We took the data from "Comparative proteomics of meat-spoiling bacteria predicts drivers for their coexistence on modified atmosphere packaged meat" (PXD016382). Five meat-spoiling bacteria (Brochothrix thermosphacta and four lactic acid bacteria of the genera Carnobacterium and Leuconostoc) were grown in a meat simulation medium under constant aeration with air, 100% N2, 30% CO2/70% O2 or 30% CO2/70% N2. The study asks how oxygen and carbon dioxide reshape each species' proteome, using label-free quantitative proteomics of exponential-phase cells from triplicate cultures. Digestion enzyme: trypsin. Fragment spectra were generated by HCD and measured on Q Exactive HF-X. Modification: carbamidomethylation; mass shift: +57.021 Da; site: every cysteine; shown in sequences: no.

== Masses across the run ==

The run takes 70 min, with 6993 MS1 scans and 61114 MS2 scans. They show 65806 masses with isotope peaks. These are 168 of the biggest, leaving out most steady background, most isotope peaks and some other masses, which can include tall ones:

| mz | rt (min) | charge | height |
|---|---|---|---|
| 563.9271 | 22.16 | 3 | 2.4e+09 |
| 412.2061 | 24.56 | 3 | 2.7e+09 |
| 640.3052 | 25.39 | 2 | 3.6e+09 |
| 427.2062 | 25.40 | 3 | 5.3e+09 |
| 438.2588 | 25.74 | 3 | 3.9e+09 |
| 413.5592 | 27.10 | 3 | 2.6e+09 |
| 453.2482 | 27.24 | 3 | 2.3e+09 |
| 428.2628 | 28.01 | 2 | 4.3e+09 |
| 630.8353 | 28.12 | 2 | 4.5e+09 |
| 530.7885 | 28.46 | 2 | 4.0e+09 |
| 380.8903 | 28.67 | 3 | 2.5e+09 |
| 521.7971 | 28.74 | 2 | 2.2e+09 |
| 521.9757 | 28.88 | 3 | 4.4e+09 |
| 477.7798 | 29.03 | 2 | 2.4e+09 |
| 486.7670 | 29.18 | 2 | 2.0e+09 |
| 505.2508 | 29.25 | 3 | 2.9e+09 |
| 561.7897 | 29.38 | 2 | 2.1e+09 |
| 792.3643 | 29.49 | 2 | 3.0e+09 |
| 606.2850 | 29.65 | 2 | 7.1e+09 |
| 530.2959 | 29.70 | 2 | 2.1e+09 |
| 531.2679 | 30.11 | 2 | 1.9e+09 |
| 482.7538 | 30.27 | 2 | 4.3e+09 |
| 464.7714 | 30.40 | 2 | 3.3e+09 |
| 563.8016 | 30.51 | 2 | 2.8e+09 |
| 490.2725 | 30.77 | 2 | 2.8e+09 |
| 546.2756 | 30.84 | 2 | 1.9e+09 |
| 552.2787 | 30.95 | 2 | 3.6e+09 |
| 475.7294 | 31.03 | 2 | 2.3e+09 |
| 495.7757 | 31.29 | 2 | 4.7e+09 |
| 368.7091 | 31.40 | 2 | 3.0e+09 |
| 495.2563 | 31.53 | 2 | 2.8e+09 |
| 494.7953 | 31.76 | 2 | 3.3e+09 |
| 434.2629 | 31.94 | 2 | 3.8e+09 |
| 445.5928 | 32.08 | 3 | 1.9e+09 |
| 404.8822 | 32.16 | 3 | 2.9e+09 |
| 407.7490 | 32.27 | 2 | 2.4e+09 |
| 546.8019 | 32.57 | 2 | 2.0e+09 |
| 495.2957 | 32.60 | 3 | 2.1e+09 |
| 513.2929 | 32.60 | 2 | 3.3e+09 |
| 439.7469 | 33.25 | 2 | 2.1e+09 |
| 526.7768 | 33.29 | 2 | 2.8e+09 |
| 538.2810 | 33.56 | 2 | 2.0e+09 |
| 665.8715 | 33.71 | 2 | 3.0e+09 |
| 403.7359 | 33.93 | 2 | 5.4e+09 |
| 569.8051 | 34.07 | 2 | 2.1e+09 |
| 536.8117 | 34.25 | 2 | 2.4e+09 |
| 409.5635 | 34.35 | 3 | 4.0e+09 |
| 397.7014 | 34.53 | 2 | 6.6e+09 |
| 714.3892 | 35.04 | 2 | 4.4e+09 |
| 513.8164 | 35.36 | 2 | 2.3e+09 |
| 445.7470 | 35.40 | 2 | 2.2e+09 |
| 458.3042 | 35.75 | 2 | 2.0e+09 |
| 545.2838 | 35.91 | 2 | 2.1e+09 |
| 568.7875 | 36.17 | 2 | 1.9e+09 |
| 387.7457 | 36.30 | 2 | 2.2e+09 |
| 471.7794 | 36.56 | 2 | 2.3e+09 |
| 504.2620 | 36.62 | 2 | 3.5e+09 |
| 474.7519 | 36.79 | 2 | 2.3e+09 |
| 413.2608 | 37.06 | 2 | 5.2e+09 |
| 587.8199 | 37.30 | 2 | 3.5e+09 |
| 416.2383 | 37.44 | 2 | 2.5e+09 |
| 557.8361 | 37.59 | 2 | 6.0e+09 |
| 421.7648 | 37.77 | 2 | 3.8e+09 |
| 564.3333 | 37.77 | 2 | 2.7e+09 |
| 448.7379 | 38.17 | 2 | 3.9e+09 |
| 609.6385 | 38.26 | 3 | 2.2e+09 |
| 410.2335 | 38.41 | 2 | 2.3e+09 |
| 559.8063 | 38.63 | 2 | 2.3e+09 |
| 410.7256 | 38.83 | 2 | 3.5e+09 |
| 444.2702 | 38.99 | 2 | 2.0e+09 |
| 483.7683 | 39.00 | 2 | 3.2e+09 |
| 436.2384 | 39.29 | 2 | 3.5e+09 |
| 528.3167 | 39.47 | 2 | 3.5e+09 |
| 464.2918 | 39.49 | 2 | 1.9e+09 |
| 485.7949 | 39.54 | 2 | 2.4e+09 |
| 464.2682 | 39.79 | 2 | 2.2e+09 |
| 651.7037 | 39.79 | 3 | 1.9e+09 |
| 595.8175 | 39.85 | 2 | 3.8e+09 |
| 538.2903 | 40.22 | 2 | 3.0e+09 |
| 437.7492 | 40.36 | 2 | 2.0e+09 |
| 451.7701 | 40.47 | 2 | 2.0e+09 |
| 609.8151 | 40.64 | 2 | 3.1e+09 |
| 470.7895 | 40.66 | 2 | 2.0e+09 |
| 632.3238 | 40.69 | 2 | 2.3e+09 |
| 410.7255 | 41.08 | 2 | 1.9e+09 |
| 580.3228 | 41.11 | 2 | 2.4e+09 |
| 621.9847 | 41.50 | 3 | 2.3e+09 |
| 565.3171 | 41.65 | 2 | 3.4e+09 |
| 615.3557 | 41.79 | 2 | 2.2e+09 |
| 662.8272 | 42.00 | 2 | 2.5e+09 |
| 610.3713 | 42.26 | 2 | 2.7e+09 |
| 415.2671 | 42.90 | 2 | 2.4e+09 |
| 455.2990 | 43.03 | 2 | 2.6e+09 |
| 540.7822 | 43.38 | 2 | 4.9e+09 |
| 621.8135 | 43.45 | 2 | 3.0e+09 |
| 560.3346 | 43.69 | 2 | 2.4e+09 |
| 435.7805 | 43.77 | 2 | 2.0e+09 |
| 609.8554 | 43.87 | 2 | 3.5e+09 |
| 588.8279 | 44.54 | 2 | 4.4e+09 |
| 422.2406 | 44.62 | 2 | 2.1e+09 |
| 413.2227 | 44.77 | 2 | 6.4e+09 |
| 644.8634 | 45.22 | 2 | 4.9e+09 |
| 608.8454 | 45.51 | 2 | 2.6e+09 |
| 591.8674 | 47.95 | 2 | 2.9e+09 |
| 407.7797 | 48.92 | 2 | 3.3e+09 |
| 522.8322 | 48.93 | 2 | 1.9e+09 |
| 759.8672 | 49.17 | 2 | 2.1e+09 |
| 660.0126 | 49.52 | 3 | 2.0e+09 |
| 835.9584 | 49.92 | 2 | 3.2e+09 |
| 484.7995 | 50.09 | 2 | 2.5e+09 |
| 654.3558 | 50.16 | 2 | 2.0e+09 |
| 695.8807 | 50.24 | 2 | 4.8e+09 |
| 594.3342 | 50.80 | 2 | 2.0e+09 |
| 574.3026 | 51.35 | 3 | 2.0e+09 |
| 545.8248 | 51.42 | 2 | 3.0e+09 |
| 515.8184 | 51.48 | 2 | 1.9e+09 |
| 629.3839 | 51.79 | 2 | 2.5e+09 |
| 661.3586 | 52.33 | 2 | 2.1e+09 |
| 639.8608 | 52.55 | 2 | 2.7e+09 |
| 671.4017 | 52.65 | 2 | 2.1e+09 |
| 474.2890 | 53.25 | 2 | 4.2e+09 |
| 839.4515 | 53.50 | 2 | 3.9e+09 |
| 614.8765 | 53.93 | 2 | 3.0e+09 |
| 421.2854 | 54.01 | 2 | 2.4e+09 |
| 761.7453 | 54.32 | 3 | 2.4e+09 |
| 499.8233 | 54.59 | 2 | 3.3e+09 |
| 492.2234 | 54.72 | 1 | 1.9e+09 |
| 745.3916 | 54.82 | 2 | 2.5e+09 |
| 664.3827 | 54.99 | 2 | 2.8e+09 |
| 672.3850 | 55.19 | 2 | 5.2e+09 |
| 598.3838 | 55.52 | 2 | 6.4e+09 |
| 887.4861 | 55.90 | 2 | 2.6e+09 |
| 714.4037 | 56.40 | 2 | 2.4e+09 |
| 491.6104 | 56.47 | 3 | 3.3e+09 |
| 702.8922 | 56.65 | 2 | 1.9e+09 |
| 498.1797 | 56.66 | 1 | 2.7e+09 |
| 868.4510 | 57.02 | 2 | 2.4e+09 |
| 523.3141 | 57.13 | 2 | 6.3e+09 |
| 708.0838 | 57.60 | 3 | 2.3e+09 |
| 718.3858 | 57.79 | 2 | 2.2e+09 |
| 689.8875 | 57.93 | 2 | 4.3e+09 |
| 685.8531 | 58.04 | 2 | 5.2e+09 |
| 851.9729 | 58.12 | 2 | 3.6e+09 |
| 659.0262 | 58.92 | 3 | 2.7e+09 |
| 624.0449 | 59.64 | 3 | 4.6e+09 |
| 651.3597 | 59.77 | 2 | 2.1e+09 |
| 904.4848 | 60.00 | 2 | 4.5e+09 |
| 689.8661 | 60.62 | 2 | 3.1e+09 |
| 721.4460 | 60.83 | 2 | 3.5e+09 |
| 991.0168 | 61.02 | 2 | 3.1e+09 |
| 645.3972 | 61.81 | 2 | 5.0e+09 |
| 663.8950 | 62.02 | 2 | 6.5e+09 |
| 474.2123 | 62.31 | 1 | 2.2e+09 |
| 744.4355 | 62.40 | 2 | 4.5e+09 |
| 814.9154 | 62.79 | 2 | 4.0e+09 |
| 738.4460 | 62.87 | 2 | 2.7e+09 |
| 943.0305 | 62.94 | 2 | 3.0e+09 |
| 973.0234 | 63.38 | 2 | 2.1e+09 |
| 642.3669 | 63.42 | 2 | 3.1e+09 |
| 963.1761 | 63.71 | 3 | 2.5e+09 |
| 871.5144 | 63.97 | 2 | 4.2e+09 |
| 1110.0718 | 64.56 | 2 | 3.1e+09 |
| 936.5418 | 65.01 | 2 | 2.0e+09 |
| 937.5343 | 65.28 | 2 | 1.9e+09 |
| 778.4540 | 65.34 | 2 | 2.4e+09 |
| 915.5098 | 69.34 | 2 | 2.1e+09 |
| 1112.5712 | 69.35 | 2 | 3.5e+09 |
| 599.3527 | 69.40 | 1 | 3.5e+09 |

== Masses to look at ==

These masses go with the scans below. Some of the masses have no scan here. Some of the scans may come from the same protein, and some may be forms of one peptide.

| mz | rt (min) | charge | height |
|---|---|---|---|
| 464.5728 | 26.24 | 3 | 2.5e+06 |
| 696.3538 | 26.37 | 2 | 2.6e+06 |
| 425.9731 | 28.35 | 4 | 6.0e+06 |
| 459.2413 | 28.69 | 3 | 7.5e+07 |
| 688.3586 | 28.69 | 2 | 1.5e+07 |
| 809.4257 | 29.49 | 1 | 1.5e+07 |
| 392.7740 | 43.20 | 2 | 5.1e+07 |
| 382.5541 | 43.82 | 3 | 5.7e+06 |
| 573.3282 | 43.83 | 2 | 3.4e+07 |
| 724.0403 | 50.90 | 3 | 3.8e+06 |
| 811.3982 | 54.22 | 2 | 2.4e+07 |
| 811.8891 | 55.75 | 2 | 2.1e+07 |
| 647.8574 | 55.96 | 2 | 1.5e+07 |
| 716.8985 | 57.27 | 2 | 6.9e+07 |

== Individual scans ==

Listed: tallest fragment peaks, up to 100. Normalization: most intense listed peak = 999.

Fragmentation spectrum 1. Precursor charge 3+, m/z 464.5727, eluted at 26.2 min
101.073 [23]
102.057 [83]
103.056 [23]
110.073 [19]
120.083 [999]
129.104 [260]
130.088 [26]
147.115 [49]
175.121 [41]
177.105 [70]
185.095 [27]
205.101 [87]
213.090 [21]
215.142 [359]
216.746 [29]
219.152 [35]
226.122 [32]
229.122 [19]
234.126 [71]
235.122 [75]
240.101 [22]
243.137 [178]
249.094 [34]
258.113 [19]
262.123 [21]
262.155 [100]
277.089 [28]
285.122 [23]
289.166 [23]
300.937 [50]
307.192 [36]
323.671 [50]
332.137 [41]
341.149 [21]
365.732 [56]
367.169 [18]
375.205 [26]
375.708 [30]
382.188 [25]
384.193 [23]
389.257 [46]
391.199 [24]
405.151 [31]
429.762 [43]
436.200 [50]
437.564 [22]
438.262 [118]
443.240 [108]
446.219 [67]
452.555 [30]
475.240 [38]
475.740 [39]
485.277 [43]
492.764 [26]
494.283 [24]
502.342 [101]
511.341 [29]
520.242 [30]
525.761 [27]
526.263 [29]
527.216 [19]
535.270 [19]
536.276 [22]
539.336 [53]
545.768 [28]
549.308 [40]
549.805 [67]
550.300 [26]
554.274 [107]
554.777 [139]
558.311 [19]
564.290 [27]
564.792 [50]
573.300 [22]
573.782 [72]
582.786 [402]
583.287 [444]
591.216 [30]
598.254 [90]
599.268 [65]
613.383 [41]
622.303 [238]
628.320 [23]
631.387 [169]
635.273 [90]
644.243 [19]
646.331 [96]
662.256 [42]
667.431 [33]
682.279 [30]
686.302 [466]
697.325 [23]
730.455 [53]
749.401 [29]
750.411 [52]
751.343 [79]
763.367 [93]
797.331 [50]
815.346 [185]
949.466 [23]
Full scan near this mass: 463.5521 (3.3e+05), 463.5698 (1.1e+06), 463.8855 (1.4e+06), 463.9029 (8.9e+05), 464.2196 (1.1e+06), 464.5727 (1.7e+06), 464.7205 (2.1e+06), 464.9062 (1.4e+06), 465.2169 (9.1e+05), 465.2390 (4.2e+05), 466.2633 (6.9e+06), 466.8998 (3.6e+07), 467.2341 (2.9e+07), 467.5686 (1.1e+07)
Peak annotations:
147.115  y_1+ +K
389.257  y_3+ +NK
502.342  y_4+ +L
631.387  y_5+ +E
730.455  y_6+ +V
365.732  y_6++
429.762  y_8++ +GA
494.283  y_9++ +E
558.311  y_10++ +Q
277.089  b_2+ +M(+15.99)E
405.151  b_3+ +Q
591.216  b_5+ +EG
662.256  b_6+ +A
129.104  y_1-H2O+
130.088  y_1-NH3+
307.192  y_5-H2O++
485.277  y_9-H2O++
549.308  y_10-H2O++
549.805  y_10-NH3++
213.090  b_2-CH4SO+
341.149  b_3-CH4SO+
527.216  b_5-CH4SO+
598.254  b_6-CH4SO+
644.243  b_6-H2O+
697.325  b_7-CH4SO+
249.094  a_2+
443.240  p-CH4SO+++
101.073  imm(Q)
102.057  imm(E)
Top hit: M(+15.99)EQEGAVELNKK
Certainty: 90%
Other possibilities: none close
Protein: Ribonuclease R (rnr, A0A5F0MHQ2)
Further peaks fit a co-eluting peptide: IESYM(+15.99)NR, 2+, precursor 464.72. Ions: y_1+ 175.121, b_2+ 243.137, y_2+ 289.166, y_3+ 436.200, y_4+ 599.268, y_5+ 686.302, y_6+ 815.346

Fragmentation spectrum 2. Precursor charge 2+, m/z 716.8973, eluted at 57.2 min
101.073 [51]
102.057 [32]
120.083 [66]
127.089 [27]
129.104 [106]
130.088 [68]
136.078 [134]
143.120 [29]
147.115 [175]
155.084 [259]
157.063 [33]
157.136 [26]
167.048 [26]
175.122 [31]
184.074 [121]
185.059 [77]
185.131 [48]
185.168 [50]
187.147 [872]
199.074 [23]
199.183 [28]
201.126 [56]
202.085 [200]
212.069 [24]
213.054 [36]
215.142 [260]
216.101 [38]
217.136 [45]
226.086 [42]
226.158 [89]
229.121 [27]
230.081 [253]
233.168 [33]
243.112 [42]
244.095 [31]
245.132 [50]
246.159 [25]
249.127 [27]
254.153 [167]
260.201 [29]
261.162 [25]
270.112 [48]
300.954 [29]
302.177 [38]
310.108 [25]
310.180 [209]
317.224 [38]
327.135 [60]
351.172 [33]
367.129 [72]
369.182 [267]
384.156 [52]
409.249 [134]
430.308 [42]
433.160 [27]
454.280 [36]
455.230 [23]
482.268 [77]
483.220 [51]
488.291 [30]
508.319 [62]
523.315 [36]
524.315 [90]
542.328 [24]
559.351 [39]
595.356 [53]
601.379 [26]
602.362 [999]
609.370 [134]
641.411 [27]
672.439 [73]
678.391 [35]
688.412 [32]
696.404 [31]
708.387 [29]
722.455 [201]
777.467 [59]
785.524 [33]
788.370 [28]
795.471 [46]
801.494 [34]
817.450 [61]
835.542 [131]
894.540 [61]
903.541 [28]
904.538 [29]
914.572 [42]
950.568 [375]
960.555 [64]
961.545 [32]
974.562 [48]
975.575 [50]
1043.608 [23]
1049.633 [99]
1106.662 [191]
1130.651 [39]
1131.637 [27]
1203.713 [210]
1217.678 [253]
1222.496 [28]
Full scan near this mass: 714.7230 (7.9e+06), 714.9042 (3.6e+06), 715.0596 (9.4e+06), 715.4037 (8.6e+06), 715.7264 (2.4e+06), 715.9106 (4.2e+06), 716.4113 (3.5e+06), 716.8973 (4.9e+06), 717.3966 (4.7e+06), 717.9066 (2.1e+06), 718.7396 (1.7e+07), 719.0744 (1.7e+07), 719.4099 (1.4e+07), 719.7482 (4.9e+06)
Peak annotations:
147.115  y_1+ +K
310.180  y_2+ +Y
409.249  y_3+ +V
508.319  y_4+ +V
609.370  y_5+ +T
722.455  y_6+ +L
835.542  y_7+ +I
950.568  y_8+ +D
1049.633  y_9+ +V
1106.662  y_10+ +G
1203.713  y_11+ +P
602.362  y_11++
230.081  b_2+ +ND
327.135  b_3+ +P
384.156  b_4+ +G
129.104  y_1-H2O+
130.088  y_1-NH3+
212.069  b_2-H2O+
213.054  b_2-NH3+
310.108  b_3-NH3+
367.129  b_4-NH3+
202.085  a_2+
708.387  p-NH3++
127.089  int(PG-CO)
155.084  int(PG)
201.126  int(TV)
229.121  int(DI)
254.153  int(PGV)
270.112  int(DPG)
369.182  int(DPGV)
482.268  int(PGVDI)
595.356  int(PGVDIL)
136.078  imm(Y)
Top hit: NDPGVDILTVVYK
Certainty: 99%
Other possibilities: none close
Protein: Ribonuclease R (rnr, A0A5F0MHQ2)
Further peaks fit a co-eluting peptide: TISSEEILEIAVK, 2+, precursor 716.41. Ions: b_2+ 215.142, b_3+ 302.177, y_3+ 317.224, y_4+ 430.308, y_5+ 559.351, y_6+ 672.439, y_7+ 785.524, y_8+ 914.572, y_9+ 1043.608, y_10+ 1130.651, y_11+ 1217.678

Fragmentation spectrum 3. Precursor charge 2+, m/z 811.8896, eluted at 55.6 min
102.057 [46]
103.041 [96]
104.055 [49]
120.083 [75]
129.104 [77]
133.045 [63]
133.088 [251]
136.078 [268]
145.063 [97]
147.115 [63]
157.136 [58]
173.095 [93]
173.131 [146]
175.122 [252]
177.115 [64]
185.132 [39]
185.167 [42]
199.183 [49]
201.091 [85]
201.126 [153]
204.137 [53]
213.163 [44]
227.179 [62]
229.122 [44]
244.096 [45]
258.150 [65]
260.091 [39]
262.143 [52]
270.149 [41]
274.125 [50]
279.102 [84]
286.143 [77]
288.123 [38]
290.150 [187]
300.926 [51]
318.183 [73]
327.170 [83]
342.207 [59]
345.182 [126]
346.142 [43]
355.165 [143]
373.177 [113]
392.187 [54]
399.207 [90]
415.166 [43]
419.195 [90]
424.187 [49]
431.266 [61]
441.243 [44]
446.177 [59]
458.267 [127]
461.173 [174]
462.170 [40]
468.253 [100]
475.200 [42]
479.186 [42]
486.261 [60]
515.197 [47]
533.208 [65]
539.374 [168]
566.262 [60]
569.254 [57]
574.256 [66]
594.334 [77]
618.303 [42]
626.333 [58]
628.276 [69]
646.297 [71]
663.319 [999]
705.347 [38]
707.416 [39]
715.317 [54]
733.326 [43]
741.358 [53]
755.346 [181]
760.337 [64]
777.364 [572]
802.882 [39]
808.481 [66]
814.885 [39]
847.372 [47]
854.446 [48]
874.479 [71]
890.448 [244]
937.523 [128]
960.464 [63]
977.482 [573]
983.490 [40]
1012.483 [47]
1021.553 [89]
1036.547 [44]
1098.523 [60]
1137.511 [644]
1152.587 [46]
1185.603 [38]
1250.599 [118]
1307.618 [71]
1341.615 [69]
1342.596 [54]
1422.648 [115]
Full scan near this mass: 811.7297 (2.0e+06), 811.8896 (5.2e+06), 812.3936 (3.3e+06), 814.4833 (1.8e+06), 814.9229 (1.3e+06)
Peak annotations:
175.122  y_1+ +R
290.150  y_2+ +D
419.195  y_3+ +E
566.262  y_4+ +F
663.319  y_5+ +P
777.364  y_6+ +N
890.448  y_7+ +L
977.482  y_8+ +S
1137.511  y_9+ +C
1250.599  y_10+ +L
1307.618  y_11+ +G
1422.648  y_12+ +N(+0.98)
755.346  y_13++ +S
201.126  b_2+ +LS
373.177  b_4+ +N(+0.98)G
486.261  b_5+ +L
646.297  b_6+ +C
733.326  b_7+ +S
960.464  b_9+ +LN
760.337  y_6-NH3+
355.165  b_4-H2O+
468.253  b_5-H2O+
715.317  b_7-H2O+
173.131  a_2+
345.182  a_4+
458.267  a_5+
618.303  a_6+
802.882  p-H2O++
260.091  int(SN(+0.98)G)
274.125  int(LC)
286.143  int(N(+0.98)GL)
446.177  int(N(+0.98)GLC)
475.200  int(CSLN)
102.057  imm(E)
120.083  imm(F)
133.045  imm(C(cam))
Top hit: LSN(+0.98)GLCSLNPFEDR
Certainty: 99%
Other possibilities: none close
Protein: Ribonuclease R (rnr, A0A5F0MHQ2)

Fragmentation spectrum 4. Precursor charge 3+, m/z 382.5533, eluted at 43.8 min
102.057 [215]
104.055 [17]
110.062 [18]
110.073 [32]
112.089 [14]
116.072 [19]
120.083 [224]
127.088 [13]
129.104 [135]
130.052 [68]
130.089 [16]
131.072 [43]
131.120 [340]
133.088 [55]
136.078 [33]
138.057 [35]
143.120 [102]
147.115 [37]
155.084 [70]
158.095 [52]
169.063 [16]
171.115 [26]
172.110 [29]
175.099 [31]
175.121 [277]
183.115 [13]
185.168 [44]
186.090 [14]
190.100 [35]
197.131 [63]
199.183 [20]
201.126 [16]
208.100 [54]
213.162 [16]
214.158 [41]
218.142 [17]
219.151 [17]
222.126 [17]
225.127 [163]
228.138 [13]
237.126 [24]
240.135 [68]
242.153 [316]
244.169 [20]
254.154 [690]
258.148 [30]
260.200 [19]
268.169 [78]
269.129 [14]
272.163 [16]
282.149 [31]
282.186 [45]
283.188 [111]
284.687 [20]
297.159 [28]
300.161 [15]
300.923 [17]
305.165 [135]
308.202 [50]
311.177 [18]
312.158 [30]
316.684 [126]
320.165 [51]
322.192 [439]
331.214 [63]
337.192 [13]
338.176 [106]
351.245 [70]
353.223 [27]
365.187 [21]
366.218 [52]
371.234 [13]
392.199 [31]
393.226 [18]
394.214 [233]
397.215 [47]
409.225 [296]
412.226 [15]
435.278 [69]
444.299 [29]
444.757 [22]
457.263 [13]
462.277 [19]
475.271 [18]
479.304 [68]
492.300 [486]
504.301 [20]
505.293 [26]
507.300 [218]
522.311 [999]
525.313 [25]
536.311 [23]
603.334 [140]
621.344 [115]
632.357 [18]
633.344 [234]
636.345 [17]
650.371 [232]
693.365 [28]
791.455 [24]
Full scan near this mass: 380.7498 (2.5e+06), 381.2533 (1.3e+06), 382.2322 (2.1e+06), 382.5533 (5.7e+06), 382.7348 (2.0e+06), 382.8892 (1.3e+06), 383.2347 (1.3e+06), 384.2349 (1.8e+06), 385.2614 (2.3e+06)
Peak annotations:
175.121  y_1+ +R
322.192  y_2+ +F
435.278  y_3+ +I
218.142  y_3++
492.300  y_4+ +G
621.344  y_5+ +E
311.177  y_5++
791.455  y_7+ +GL
444.757  y_8++ +P
258.148  b_2+ +EK
412.226  b_4+ +PG
525.313  b_5+ +L
158.095  y_1-NH3+
305.165  y_2-NH3+
475.271  y_4-NH3+
603.334  y_5-H2O+
240.135  b_2-H2O+
337.192  b_3-H2O+
338.176  b_3-NH3+
394.214  b_4-H2O+
507.300  b_5-H2O+
254.154  b_5-H2O++
636.345  b_6-H2O+
693.365  b_7-H2O+
102.057  a_1+
127.088  int(PG-CO)
143.120  int(GL-CO)
155.084  int(PG)
171.115  int(GL)
268.169  int(PGL)
282.149  int(GLE-H2O)
300.161  int(GLE)
397.215  int(PGLE)
112.089  imm(R-NH3)
120.083  imm(F)
Top hit: EKPGLEGIFR
Certainty: 99%
Other possibilities: none close
Protein: Ribonuclease R (rnr, A0A5F0MHQ2)

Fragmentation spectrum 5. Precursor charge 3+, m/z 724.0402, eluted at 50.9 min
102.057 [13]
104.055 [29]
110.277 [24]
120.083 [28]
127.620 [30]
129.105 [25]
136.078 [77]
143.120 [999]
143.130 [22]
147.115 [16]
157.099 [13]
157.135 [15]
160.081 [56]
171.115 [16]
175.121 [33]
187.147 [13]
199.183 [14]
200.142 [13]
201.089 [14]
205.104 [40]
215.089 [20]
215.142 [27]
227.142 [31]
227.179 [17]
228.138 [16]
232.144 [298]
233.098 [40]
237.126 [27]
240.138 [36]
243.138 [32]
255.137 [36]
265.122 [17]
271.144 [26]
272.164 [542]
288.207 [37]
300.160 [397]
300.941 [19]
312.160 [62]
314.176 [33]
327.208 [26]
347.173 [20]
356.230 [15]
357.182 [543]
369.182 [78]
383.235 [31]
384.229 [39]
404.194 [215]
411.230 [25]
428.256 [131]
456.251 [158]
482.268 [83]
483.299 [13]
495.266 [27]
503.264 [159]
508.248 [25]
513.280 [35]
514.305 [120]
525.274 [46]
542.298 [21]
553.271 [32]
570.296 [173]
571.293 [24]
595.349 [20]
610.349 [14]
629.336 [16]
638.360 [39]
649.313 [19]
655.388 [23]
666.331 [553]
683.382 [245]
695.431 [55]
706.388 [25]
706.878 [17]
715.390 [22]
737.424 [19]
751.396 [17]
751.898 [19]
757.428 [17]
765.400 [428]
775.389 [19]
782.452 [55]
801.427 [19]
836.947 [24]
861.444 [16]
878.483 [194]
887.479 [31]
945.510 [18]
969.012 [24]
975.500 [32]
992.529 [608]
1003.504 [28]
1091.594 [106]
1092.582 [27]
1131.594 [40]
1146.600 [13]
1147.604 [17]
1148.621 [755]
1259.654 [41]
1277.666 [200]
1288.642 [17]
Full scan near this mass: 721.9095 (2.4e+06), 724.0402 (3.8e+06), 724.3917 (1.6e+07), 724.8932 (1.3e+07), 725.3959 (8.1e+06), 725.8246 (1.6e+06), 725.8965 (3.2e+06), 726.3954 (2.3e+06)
Peak annotations:
175.121  y_1+ +R
288.207  y_2+ +I
514.305  y_4+ +PE
629.336  y_5+ +D
757.428  y_6+ +K
1146.600  y_9+ +LM(+15.99)E
751.898  y_12++ +N(+0.98)QI
801.427  y_13++ +V
836.947  y_14++ +A
887.479  y_15++ +T
969.012  y_16++ +Y
233.098  b_2+ +MT
508.248  y_8-H2O++
215.089  b_2-H2O+
649.313  b_6-H2O+
205.104  a_2+
102.057  imm(E)
104.055  imm(M)
136.078  imm(Y)
1147.604  y_9+ 13C
Top hit: MTYTAVN(+0.98)QILM(+15.99)EKDPEIR at M+1
Certainty: 55%
Other possibilities: MTYTAVNQ(+0.98)ILM(+15.99)EKDPEIR at M+1 - 10%; MTYTAVNQILM(+15.99)EKDPEIR at M+2 - 5%
Either deamidation, or the instrument picked a heavier isotope.
Protein: Ribonuclease R (rnr, A0A5F0MHQ2), if the peptide is right

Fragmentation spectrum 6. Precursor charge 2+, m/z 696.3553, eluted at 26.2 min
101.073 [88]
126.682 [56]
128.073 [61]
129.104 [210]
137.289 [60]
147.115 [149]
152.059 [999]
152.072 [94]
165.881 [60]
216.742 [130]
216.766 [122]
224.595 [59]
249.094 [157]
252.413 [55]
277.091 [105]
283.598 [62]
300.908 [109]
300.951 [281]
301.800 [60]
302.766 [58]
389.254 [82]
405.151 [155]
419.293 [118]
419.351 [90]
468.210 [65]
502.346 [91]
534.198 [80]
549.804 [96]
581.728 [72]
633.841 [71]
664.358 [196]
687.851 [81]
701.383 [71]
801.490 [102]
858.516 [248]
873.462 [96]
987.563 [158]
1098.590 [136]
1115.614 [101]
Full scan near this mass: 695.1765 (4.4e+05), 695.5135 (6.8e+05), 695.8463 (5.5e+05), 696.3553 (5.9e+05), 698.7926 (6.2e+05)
Same neutral mass as scan 1, at another charge and at about the same time. The peaks in common include that scan's b_2+, b_3+, y_1+, y_3+ and y_4+.
Peak annotations:
147.115  y_1+ +K
389.254  y_3+ +NK
502.346  y_4+ +L
801.490  y_7+ +AVE
858.516  y_8+ +G
987.563  y_9+ +E
1115.614  y_10+ +Q
277.091  b_2+ +M(+15.99)E
405.151  b_3+ +Q
534.198  b_4+ +E
129.104  y_1-H2O+
1098.590  y_10-NH3+
549.804  y_10-NH3++
249.094  a_2+
664.358  p-CH4SO++
687.851  p-NH3++
101.073  imm(Q)
Top hit: M(+15.99)EQEGAVELNKK
Certainty: 99%
Other possibilities: none close
Protein: Ribonuclease R (rnr, A0A5F0MHQ2)

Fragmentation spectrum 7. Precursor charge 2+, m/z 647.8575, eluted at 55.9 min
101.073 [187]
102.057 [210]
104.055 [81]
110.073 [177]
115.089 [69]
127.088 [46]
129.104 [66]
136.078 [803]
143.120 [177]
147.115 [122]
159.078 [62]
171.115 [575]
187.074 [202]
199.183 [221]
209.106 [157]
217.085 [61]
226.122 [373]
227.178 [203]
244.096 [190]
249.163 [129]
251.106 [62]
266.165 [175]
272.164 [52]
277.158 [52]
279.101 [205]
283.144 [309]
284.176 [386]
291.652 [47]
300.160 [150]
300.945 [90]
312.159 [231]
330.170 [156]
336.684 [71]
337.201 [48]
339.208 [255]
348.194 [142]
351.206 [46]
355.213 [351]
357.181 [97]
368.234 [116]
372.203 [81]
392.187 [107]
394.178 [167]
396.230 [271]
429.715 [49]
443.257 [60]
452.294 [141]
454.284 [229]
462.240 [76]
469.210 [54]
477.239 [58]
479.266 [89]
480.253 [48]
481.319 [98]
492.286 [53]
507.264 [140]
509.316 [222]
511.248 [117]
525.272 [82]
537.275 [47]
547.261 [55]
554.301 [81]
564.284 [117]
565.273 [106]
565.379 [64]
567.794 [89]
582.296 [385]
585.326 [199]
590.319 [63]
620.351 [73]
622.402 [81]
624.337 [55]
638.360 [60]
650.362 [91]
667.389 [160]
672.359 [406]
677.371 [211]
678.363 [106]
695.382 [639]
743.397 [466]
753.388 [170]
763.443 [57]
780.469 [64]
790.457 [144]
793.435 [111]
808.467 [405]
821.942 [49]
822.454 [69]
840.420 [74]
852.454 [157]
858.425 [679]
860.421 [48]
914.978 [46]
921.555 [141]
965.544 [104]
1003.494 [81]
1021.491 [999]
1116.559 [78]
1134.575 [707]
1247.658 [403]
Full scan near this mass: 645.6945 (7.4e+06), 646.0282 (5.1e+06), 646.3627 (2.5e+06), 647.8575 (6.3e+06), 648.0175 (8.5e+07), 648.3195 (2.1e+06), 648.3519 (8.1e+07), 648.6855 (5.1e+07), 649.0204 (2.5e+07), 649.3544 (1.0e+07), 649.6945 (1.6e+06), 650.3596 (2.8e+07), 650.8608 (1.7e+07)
Peak annotations:
147.115  y_1+ +K
348.194  y_3+ +NS
477.239  y_4+ +E
590.319  y_5+ +L
753.388  y_6+ +Y
852.454  y_7+ +V
965.544  y_8+ +L
217.085  b_2+ +DT
330.170  b_3+ +I
443.257  b_4+ +L
129.104  y_1-H2O+
312.159  b_3-H2O+
102.057  imm(E)
136.078  imm(Y)
Top hit: DTILVYLENSK
Certainty: 90%
Other possibilities: none close
Protein: Ribonuclease R (rnr, A0A5F0MHQ2)
Further peaks fit a co-eluting peptide: LGEGPQIIIYDASMVAHK, 3+, precursor 648.02. Ions: b_2+ 171.115, y_2+ 284.176, b_3+ 300.160, y_3+ 355.213, b_4+ 357.181, y_4+ 454.284, b_6+ 582.296, y_5+ 585.326, y_6+ 672.359, b_7+ 695.382, y_7+ 743.397, b_8+ 808.467, y_8+ 858.425, b_9+ 921.555, y_9+ 1021.491, y_10+ 1134.575, y_11+ 1247.658

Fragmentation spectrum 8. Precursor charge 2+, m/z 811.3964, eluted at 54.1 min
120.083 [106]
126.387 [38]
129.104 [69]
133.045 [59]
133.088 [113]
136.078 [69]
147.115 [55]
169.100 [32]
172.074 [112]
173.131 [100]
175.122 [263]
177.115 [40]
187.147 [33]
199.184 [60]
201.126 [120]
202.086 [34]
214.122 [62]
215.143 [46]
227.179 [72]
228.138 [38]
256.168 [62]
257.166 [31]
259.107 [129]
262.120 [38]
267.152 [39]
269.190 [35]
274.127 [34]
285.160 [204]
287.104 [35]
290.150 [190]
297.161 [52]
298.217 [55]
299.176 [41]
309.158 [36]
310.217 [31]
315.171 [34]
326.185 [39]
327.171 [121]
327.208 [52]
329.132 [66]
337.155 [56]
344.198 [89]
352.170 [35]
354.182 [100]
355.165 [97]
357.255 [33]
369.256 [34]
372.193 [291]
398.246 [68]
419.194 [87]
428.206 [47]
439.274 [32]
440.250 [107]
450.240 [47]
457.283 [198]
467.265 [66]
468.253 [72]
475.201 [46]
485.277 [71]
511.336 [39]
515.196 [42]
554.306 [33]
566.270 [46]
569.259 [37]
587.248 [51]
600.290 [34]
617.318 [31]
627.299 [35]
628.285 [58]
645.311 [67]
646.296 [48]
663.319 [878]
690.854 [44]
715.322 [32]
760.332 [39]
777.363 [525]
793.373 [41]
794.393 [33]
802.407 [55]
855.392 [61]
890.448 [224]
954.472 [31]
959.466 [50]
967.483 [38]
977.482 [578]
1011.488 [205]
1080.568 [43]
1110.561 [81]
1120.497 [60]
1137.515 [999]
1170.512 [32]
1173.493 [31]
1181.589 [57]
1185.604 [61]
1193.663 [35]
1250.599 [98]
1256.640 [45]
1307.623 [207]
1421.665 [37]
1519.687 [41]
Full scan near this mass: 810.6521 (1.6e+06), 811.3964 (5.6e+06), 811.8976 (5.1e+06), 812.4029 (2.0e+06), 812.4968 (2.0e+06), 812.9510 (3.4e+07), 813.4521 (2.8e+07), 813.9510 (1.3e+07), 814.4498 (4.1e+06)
Against scan 3, this peptide measures about 0.99 Da lighter. The peaks in common include that scan's y_4+, y_5+, y_6+, y_7+, y_8+, y_9+, y_10+ and y_11+. Moved by the same mass: that scan's b_4+ to 372.193, b_5+ to 485.277, b_6+ to 645.311, b_9+ to 959.466, y_12+ to 1421.665.
Peak annotations:
175.122  y_1+ +R
290.150  y_2+ +D
419.194  y_3+ +E
566.270  y_4+ +F
663.319  y_5+ +P
777.363  y_6+ +N
890.448  y_7+ +L
977.482  y_8+ +S
1137.515  y_9+ +C
569.259  y_9++
1250.599  y_10+ +L
1307.623  y_11+ +G
1421.665  y_12+ +N
201.126  b_2+ +LS
315.171  b_3+ +N
372.193  b_4+ +G
485.277  b_5+ +L
645.311  b_6+ +C
959.466  b_9+ +SLN
646.296  y_5-NH3+
760.332  y_6-NH3+
1120.497  y_9-NH3+
297.161  b_3-H2O+
354.182  b_4-H2O+
355.165  b_4-NH3+
467.265  b_5-H2O+
468.253  b_5-NH3+
627.299  b_6-H2O+
628.285  b_6-NH3+
715.322  b_7-NH3+
173.131  a_2+
344.198  a_4+
457.283  a_5+
617.318  a_6+
172.074  int(NG)
202.086  int(SN)
228.138  int(LN)
259.107  int(SNG)
274.127  int(LC)
285.160  int(NGL)
475.201  int(CSLN)
120.083  imm(F)
133.045  imm(C(cam))
Top hit: LSNGLCSLNPFEDR
Certainty: 99%
Other possibilities: none close
Protein: Ribonuclease R (rnr, A0A5F0MHQ2)

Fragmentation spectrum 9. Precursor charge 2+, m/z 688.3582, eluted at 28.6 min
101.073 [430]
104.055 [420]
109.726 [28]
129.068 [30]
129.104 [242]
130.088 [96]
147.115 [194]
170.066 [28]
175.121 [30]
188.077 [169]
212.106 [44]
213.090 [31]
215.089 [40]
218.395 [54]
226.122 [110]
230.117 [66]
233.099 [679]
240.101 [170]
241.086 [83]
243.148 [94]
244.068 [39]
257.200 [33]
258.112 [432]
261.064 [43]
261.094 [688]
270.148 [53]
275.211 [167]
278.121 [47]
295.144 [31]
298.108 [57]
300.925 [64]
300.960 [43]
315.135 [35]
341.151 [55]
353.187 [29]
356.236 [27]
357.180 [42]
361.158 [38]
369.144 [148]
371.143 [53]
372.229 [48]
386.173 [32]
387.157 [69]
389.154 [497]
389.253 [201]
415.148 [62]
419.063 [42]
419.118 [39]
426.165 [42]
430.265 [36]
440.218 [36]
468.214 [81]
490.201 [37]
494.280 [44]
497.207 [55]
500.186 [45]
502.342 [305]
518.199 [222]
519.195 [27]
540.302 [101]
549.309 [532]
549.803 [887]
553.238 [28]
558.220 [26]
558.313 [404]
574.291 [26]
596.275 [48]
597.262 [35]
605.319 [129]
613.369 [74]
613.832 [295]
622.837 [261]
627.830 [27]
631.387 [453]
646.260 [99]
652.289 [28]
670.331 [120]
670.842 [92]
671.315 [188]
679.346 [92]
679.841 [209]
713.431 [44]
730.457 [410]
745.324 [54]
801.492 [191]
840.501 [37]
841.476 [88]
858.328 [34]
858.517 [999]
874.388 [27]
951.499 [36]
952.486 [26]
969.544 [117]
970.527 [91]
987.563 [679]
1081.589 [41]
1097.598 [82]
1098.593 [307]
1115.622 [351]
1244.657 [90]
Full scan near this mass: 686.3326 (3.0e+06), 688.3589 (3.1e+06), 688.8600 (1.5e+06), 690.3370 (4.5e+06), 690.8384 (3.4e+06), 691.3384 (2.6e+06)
Relative to scan 6, this peptide measures about 15.99 Da lighter. The peaks in common include scan 6's y_1+, y_3+, y_4+, y_7+, y_8+, y_9+ and y_10+. Moved by the same mass: that scan's b_2+ to 261.094, b_3+ to 389.154, b_4+ to 518.199.
Peak annotations:
147.115  y_1+ +K
275.211  y_2+ +K
389.253  y_3+ +N
502.342  y_4+ +L
631.387  y_5+ +E
730.457  y_6+ +V
801.492  y_7+ +A
858.517  y_8+ +G
987.563  y_9+ +E
494.280  y_9++
1115.622  y_10+ +Q
558.313  y_10++
1244.657  y_11+ +E
622.837  y_11++
261.094  b_2+ +ME
389.154  b_3+ +Q
518.199  b_4+ +E
646.260  b_6+ +GA
745.324  b_7+ +V
129.104  y_1-H2O+
130.088  y_1-NH3+
257.200  y_2-H2O+
372.229  y_3-NH3+
713.431  y_6-NH3+
840.501  y_8-H2O+
969.544  y_9-H2O+
970.527  y_9-NH3+
1098.593  y_10-NH3+
549.309  y_10-H2O++
549.803  y_10-NH3++
613.832  y_11-H2O++
371.143  b_3-H2O+
500.186  b_4-H2O+
233.099  a_2+
361.158  a_3+
490.201  a_4+
679.346  p-H2O++
679.841  p-NH3++
129.068  int(GA)
230.117  int(EQ-CO)
240.101  int(EQ-H2O)
243.148  int(NK)
258.112  int(EQ)
315.135  int(QEG)
356.236  int(LNK)
357.180  int(ELN)
369.144  int(EQE-H2O)
386.173  int(QEGA)
387.157  int(EQE)
101.073  imm(Q)
104.055  imm(M)
Top hit: MEQEGAVELNKK
Certainty: 99%
Other possibilities: none close
Protein: Ribonuclease R (rnr, A0A5F0MHQ2)

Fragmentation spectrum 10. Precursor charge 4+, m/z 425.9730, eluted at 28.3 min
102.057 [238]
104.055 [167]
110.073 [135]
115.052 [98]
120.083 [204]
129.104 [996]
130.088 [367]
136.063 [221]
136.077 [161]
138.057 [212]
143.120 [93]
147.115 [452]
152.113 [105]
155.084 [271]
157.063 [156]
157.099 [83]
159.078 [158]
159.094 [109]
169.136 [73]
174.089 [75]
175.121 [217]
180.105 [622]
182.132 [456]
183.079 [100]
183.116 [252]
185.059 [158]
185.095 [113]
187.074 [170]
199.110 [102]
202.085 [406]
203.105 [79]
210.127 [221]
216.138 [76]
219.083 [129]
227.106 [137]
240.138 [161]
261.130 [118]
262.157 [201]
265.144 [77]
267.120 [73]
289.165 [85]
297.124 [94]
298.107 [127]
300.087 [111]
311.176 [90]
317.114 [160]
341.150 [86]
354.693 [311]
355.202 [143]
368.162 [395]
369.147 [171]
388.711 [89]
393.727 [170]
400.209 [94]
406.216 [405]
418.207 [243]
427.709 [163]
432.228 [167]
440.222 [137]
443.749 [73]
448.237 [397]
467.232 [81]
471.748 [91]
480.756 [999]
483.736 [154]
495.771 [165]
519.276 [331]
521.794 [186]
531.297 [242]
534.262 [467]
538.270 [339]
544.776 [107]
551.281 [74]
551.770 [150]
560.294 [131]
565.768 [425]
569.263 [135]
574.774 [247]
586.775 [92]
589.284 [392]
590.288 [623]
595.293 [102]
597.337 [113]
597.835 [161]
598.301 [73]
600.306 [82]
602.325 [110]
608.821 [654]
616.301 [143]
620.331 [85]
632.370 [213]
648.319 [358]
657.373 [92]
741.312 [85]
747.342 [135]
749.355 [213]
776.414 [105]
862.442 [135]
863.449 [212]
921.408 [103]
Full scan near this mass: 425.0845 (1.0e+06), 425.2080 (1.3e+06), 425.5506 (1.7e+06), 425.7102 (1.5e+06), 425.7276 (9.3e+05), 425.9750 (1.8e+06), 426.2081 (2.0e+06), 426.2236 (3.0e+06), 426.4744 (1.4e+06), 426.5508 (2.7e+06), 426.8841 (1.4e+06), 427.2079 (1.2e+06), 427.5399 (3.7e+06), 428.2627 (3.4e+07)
Peak annotations:
147.115  y_1+ +K
152.113  y_2++ +R
749.355  y_6+
862.442  y_7+ +I
495.771  y_8++ +K
560.294  y_9++ +E
608.821  y_10++ +P
406.216  y_10+++
129.104  y_1-H2O+
130.088  y_1-NH3+
265.144  y_4-H2O++
600.306  y_10-NH3++
183.079  b_2-NH3+
297.124  b_3-H2O+
298.107  b_3-NH3+
368.162  b_4-H2O+
369.147  b_4-NH3+
467.232  b_5-H2O+
102.057  imm(E)
Top hit: QADAVPEKISDEDRK
Certainty: 99%
Other possibilities: none close
Protein: Ribonuclease R (rnr, A0A5F0MHQ2)
Further peaks fit a co-eluting peptide: SNDPSKEAWSR, 3+, precursor 426.21. Ions: y_1+ 175.121, b_2+ 202.085, y_2+ 262.157, b_3+ 317.114, y_3+ 448.237, y_4+ 519.276, y_5+ 648.319, y_6+ 776.414, y_7+ 863.449

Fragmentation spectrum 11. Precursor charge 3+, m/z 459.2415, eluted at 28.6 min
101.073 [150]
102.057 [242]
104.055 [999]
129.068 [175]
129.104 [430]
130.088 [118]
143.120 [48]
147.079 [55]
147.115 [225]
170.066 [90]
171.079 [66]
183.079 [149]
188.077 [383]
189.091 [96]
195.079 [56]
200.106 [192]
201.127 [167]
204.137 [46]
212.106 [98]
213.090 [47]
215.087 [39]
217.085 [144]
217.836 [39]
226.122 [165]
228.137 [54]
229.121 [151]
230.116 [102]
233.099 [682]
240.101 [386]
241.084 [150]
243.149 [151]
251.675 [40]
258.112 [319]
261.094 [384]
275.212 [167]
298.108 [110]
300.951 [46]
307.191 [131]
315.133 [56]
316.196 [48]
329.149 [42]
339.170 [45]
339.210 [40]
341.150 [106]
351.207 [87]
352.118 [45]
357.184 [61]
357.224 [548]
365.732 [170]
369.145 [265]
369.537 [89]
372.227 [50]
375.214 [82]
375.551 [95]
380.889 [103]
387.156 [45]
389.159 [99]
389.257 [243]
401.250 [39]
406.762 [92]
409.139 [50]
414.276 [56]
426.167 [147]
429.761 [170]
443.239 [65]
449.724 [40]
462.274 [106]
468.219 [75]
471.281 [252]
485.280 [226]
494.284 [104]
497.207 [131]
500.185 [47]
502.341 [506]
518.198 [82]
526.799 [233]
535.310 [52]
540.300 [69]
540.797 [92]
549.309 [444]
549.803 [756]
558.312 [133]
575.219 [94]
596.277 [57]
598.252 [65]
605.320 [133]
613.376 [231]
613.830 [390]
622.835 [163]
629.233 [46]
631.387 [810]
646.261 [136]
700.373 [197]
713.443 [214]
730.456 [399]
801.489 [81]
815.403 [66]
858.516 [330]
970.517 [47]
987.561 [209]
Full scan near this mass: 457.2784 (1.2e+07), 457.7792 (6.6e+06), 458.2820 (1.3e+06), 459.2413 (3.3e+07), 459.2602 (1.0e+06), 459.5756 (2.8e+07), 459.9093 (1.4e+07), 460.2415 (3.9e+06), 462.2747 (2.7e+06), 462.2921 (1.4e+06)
The same neutral mass as scan 9, in a different charge state and at about the same time. Shared peaks include that scan's y_5+, y_6+, y_7+, y_8+, y_9+, y_9++, y_10++ and y_11++.
Peak annotations:
147.115  y_1+ +K
275.212  y_2+ +K
389.257  y_3+ +N
502.341  y_4+ +L
251.675  y_4++
631.387  y_5+ +E
316.196  y_5++
730.456  y_6+ +V
365.732  y_6++
801.489  y_7+ +A
401.250  y_7++
858.516  y_8+ +G
429.761  y_8++
987.561  y_9+ +E
494.284  y_9++
558.312  y_10++ +Q
622.835  y_11++ +E
261.094  b_2+ +ME
518.198  b_4+ +QE
575.219  b_5+ +G
646.261  b_6+ +A
129.104  y_1-H2O+
130.088  y_1-NH3+
372.227  y_3-NH3+
613.376  y_5-H2O+
307.191  y_5-H2O++
485.280  y_9-H2O++
549.309  y_10-H2O++
549.803  y_10-NH3++
613.830  y_11-H2O++
500.185  b_4-H2O+
629.233  b_6-NH3+
233.099  a_2+
129.068  int(GA)
201.127  int(VE-CO)
228.137  int(LN)
229.121  int(VE)
230.116  int(EQ-CO)
240.101  int(EQ-H2O)
243.149  int(NK)
258.112  int(EQ)
315.133  int(QEG)
339.170  int(ELN-H2O)
357.184  int(ELN)
369.145  int(EQE-H2O)
387.156  int(EQE)
101.073  imm(Q)
102.057  imm(E)
104.055  imm(M)
Top hit: MEQEGAVELNKK
Certainty: 99%
Other possibilities: none close
Protein: Ribonuclease R (rnr, A0A5F0MHQ2)

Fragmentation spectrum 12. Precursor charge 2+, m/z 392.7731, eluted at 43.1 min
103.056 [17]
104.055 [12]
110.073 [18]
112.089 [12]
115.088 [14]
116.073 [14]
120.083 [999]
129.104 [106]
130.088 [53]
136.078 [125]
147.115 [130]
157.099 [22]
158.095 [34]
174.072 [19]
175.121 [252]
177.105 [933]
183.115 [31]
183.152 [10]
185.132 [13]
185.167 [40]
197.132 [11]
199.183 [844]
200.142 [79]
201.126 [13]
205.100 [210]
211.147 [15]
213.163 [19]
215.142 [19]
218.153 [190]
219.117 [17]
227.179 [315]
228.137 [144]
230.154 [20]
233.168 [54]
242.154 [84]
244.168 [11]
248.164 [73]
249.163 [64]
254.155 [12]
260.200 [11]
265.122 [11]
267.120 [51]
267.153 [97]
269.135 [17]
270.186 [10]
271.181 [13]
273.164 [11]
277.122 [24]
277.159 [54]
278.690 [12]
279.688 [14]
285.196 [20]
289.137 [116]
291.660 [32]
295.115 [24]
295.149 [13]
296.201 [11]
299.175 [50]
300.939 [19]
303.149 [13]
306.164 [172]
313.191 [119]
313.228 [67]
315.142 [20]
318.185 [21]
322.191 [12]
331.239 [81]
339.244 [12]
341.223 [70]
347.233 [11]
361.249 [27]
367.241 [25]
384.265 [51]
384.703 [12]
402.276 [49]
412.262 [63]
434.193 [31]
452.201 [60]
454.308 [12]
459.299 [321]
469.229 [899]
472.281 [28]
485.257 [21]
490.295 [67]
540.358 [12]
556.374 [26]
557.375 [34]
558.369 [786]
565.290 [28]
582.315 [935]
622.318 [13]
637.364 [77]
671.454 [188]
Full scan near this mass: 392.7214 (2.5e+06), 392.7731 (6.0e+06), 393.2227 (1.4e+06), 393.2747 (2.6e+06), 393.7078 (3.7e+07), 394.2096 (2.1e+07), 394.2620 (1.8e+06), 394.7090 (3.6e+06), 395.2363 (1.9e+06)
Peak annotations:
147.115  y_1+ +K
218.153  y_2+ +A
331.239  y_3+ +L
402.276  y_4+ +A
459.299  y_5+ +G
230.154  y_5++
558.369  y_6+ +V
279.688  y_6++
671.454  y_7+ +L
227.179  b_2+ +LL
454.308  b_5+ +VGA
129.104  y_1-H2O+
130.088  y_1-NH3+
200.142  y_2-H2O+
201.126  y_2-NH3+
313.228  y_3-H2O+
384.265  y_4-H2O+
199.183  a_2+
228.137  int(VGA)
242.154  int(GAL)
270.186  int(LVG)
313.191  int(GALA)
341.223  int(LVGA)
Top hit: LLVGALAK
Certainty: 99%
Other possibilities: none close
Protein: Ribonuclease R (rnr, A0A5F0MHQ2)

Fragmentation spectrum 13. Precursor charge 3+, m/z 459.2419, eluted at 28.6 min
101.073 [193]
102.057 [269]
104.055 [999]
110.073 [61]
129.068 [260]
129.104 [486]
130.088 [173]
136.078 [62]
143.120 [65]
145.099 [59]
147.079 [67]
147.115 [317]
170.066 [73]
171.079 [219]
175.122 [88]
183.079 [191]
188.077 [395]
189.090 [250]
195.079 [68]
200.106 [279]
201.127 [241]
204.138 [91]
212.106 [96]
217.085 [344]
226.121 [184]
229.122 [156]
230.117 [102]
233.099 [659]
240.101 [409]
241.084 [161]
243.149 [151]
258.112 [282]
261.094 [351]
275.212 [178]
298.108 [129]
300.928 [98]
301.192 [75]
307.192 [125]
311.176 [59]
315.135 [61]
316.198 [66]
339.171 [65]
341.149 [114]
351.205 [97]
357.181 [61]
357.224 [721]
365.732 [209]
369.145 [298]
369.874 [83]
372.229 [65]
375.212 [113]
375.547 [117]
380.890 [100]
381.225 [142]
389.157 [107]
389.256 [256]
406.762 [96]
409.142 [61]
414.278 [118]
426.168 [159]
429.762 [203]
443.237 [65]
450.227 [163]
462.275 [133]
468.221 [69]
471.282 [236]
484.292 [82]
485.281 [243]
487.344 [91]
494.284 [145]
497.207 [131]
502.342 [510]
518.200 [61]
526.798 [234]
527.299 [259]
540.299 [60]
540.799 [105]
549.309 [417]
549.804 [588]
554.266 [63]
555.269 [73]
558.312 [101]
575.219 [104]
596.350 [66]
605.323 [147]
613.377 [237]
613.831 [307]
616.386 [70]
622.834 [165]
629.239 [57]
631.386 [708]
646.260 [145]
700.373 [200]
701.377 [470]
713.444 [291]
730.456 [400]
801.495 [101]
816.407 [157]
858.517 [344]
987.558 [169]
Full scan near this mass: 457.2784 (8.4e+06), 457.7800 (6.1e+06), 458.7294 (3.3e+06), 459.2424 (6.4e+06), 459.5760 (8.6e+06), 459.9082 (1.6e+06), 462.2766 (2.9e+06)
Same precursor as scan 11 and at about the same time. The peaks in common include that scan's y_6++, y_7+, y_8+, y_8++, y_9+, y_9++, y_10++ and y_11++.
Peak annotations:
147.115  y_1+ +K
275.212  y_2+ +K
389.256  y_3+ +N
502.342  y_4+ +L
631.386  y_5+ +E
316.198  y_5++
730.456  y_6+ +V
365.732  y_6++
801.495  y_7+ +A
858.517  y_8+ +G
429.762  y_8++
987.558  y_9+ +E
494.284  y_9++
558.312  y_10++ +Q
622.834  y_11++ +E
261.094  b_2+ +ME
389.157  b_3+ +Q
518.200  b_4+ +E
575.219  b_5+ +G
646.260  b_6+ +A
129.104  y_1-H2O+
130.088  y_1-NH3+
372.229  y_3-NH3+
613.377  y_5-H2O+
307.192  y_5-H2O++
485.281  y_9-H2O++
549.309  y_10-H2O++
549.804  y_10-NH3++
613.831  y_11-H2O++
629.239  b_6-NH3+
233.099  a_2+
240.101  int(EGA-H2O)
258.112  int(EGA)
315.135  int(QEG)
339.171  int(ELN-H2O)
357.181  int(ELN)
101.073  imm(Q)
102.057  imm(E)
104.055  imm(M)
Top hit: MEQEGAVELNKK
Certainty: 99%
Other possibilities: none close
Protein: Ribonuclease R (rnr, A0A5F0MHQ2)

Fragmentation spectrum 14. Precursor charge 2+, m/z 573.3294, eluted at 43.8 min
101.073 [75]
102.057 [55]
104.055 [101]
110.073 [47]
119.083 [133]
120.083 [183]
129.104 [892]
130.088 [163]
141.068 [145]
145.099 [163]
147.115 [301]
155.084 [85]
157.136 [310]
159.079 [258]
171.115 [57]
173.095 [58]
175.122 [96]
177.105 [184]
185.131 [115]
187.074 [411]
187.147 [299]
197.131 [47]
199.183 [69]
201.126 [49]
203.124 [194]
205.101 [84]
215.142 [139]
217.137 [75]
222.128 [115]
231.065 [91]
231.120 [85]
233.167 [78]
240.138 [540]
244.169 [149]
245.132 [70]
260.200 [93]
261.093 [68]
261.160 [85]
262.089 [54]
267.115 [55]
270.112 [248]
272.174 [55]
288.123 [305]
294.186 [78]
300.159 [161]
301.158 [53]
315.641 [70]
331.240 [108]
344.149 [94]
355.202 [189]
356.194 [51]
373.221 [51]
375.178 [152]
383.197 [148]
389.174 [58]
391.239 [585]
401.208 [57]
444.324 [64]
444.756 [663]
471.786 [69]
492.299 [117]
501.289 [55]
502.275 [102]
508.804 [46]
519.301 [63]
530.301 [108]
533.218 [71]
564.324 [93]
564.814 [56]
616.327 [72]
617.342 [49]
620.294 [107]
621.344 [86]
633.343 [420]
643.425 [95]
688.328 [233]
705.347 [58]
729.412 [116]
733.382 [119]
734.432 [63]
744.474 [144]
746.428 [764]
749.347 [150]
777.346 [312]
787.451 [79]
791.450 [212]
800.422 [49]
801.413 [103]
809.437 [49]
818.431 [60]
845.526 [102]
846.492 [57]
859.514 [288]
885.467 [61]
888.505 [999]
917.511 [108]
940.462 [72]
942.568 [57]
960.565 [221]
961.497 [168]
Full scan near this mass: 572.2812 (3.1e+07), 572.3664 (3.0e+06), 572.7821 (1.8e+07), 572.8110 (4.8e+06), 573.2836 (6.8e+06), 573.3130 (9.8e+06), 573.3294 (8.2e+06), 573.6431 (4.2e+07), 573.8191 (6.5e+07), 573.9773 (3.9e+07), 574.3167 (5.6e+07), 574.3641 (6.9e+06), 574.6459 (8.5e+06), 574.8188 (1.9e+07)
The same neutral mass as scan 4, at another charge and at about the same time. Recurring here: scan 4's y_1+, y_4+, y_5+, y_7+ and y_8++.
Peak annotations:
175.122  y_1+ +R
492.299  y_4+ +GIF
621.344  y_5+ +E
734.432  y_6+ +L
791.450  y_7+ +G
888.505  y_8+ +P
444.756  y_8++
508.804  y_9++ +K
355.202  b_3+ +EKP
356.194  b_7++
240.138  b_2-H2O+
102.057  a_1+
564.324  p-H2O++
564.814  p-NH3++
300.159  int(GLE)
120.083  imm(F)
Top hit: EKPGLEGIFR
Certainty: 99%
Other possibilities: none close
Protein: Ribonuclease R (rnr, A0A5F0MHQ2)
Further peaks fit a co-eluting peptide: TCDRPFPTTAQIALK, 3+, precursor 573.64. Ions: y_1+ 147.115, y_2+ 260.200, b_2+ 262.089, y_3+ 331.240, y_4+ 444.324, b_4+ 533.218, y_6+ 643.425, y_7+ 744.474, b_6+ 777.346, y_9+ 942.568

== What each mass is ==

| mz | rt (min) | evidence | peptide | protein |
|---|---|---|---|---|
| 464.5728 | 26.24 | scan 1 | M(+15.99)EQEGAVELNKK | rnr |
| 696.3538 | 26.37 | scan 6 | M(+15.99)EQEGAVELNKK | rnr |
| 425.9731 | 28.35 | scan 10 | QADAVPEKISDEDRK | rnr |
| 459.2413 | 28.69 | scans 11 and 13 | MEQEGAVELNKK | rnr |
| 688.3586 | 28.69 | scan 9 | MEQEGAVELNKK | rnr |
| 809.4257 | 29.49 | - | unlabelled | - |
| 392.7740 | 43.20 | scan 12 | LLVGALAK | rnr |
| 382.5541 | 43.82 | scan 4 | EKPGLEGIFR | rnr |
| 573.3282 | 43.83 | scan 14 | EKPGLEGIFR | rnr |
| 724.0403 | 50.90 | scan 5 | MTYTAVN(+0.98)QILM(+15.99)EKDPEIR at M+1 (uncertain) | rnr, if the peptide is right |
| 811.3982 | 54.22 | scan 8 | LSNGLCSLNPFEDR | rnr |
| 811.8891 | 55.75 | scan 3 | LSN(+0.98)GLCSLNPFEDR | rnr |
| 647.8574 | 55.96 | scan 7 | DTILVYLENSK | rnr |
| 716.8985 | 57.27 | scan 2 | NDPGVDILTVVYK | rnr |

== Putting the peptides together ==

- Scans 1, 2, 3, 4, 6, 7, 8, 9, 10, 11, 12, 13 and 14: 7 peptides of Ribonuclease R (rnr, A0A5F0MHQ2). These scans cover residues 9-19, 42-61, 69-78, 219-231, 245-259 and 338-351 of its 804 residues. Scan 5 may belong here too.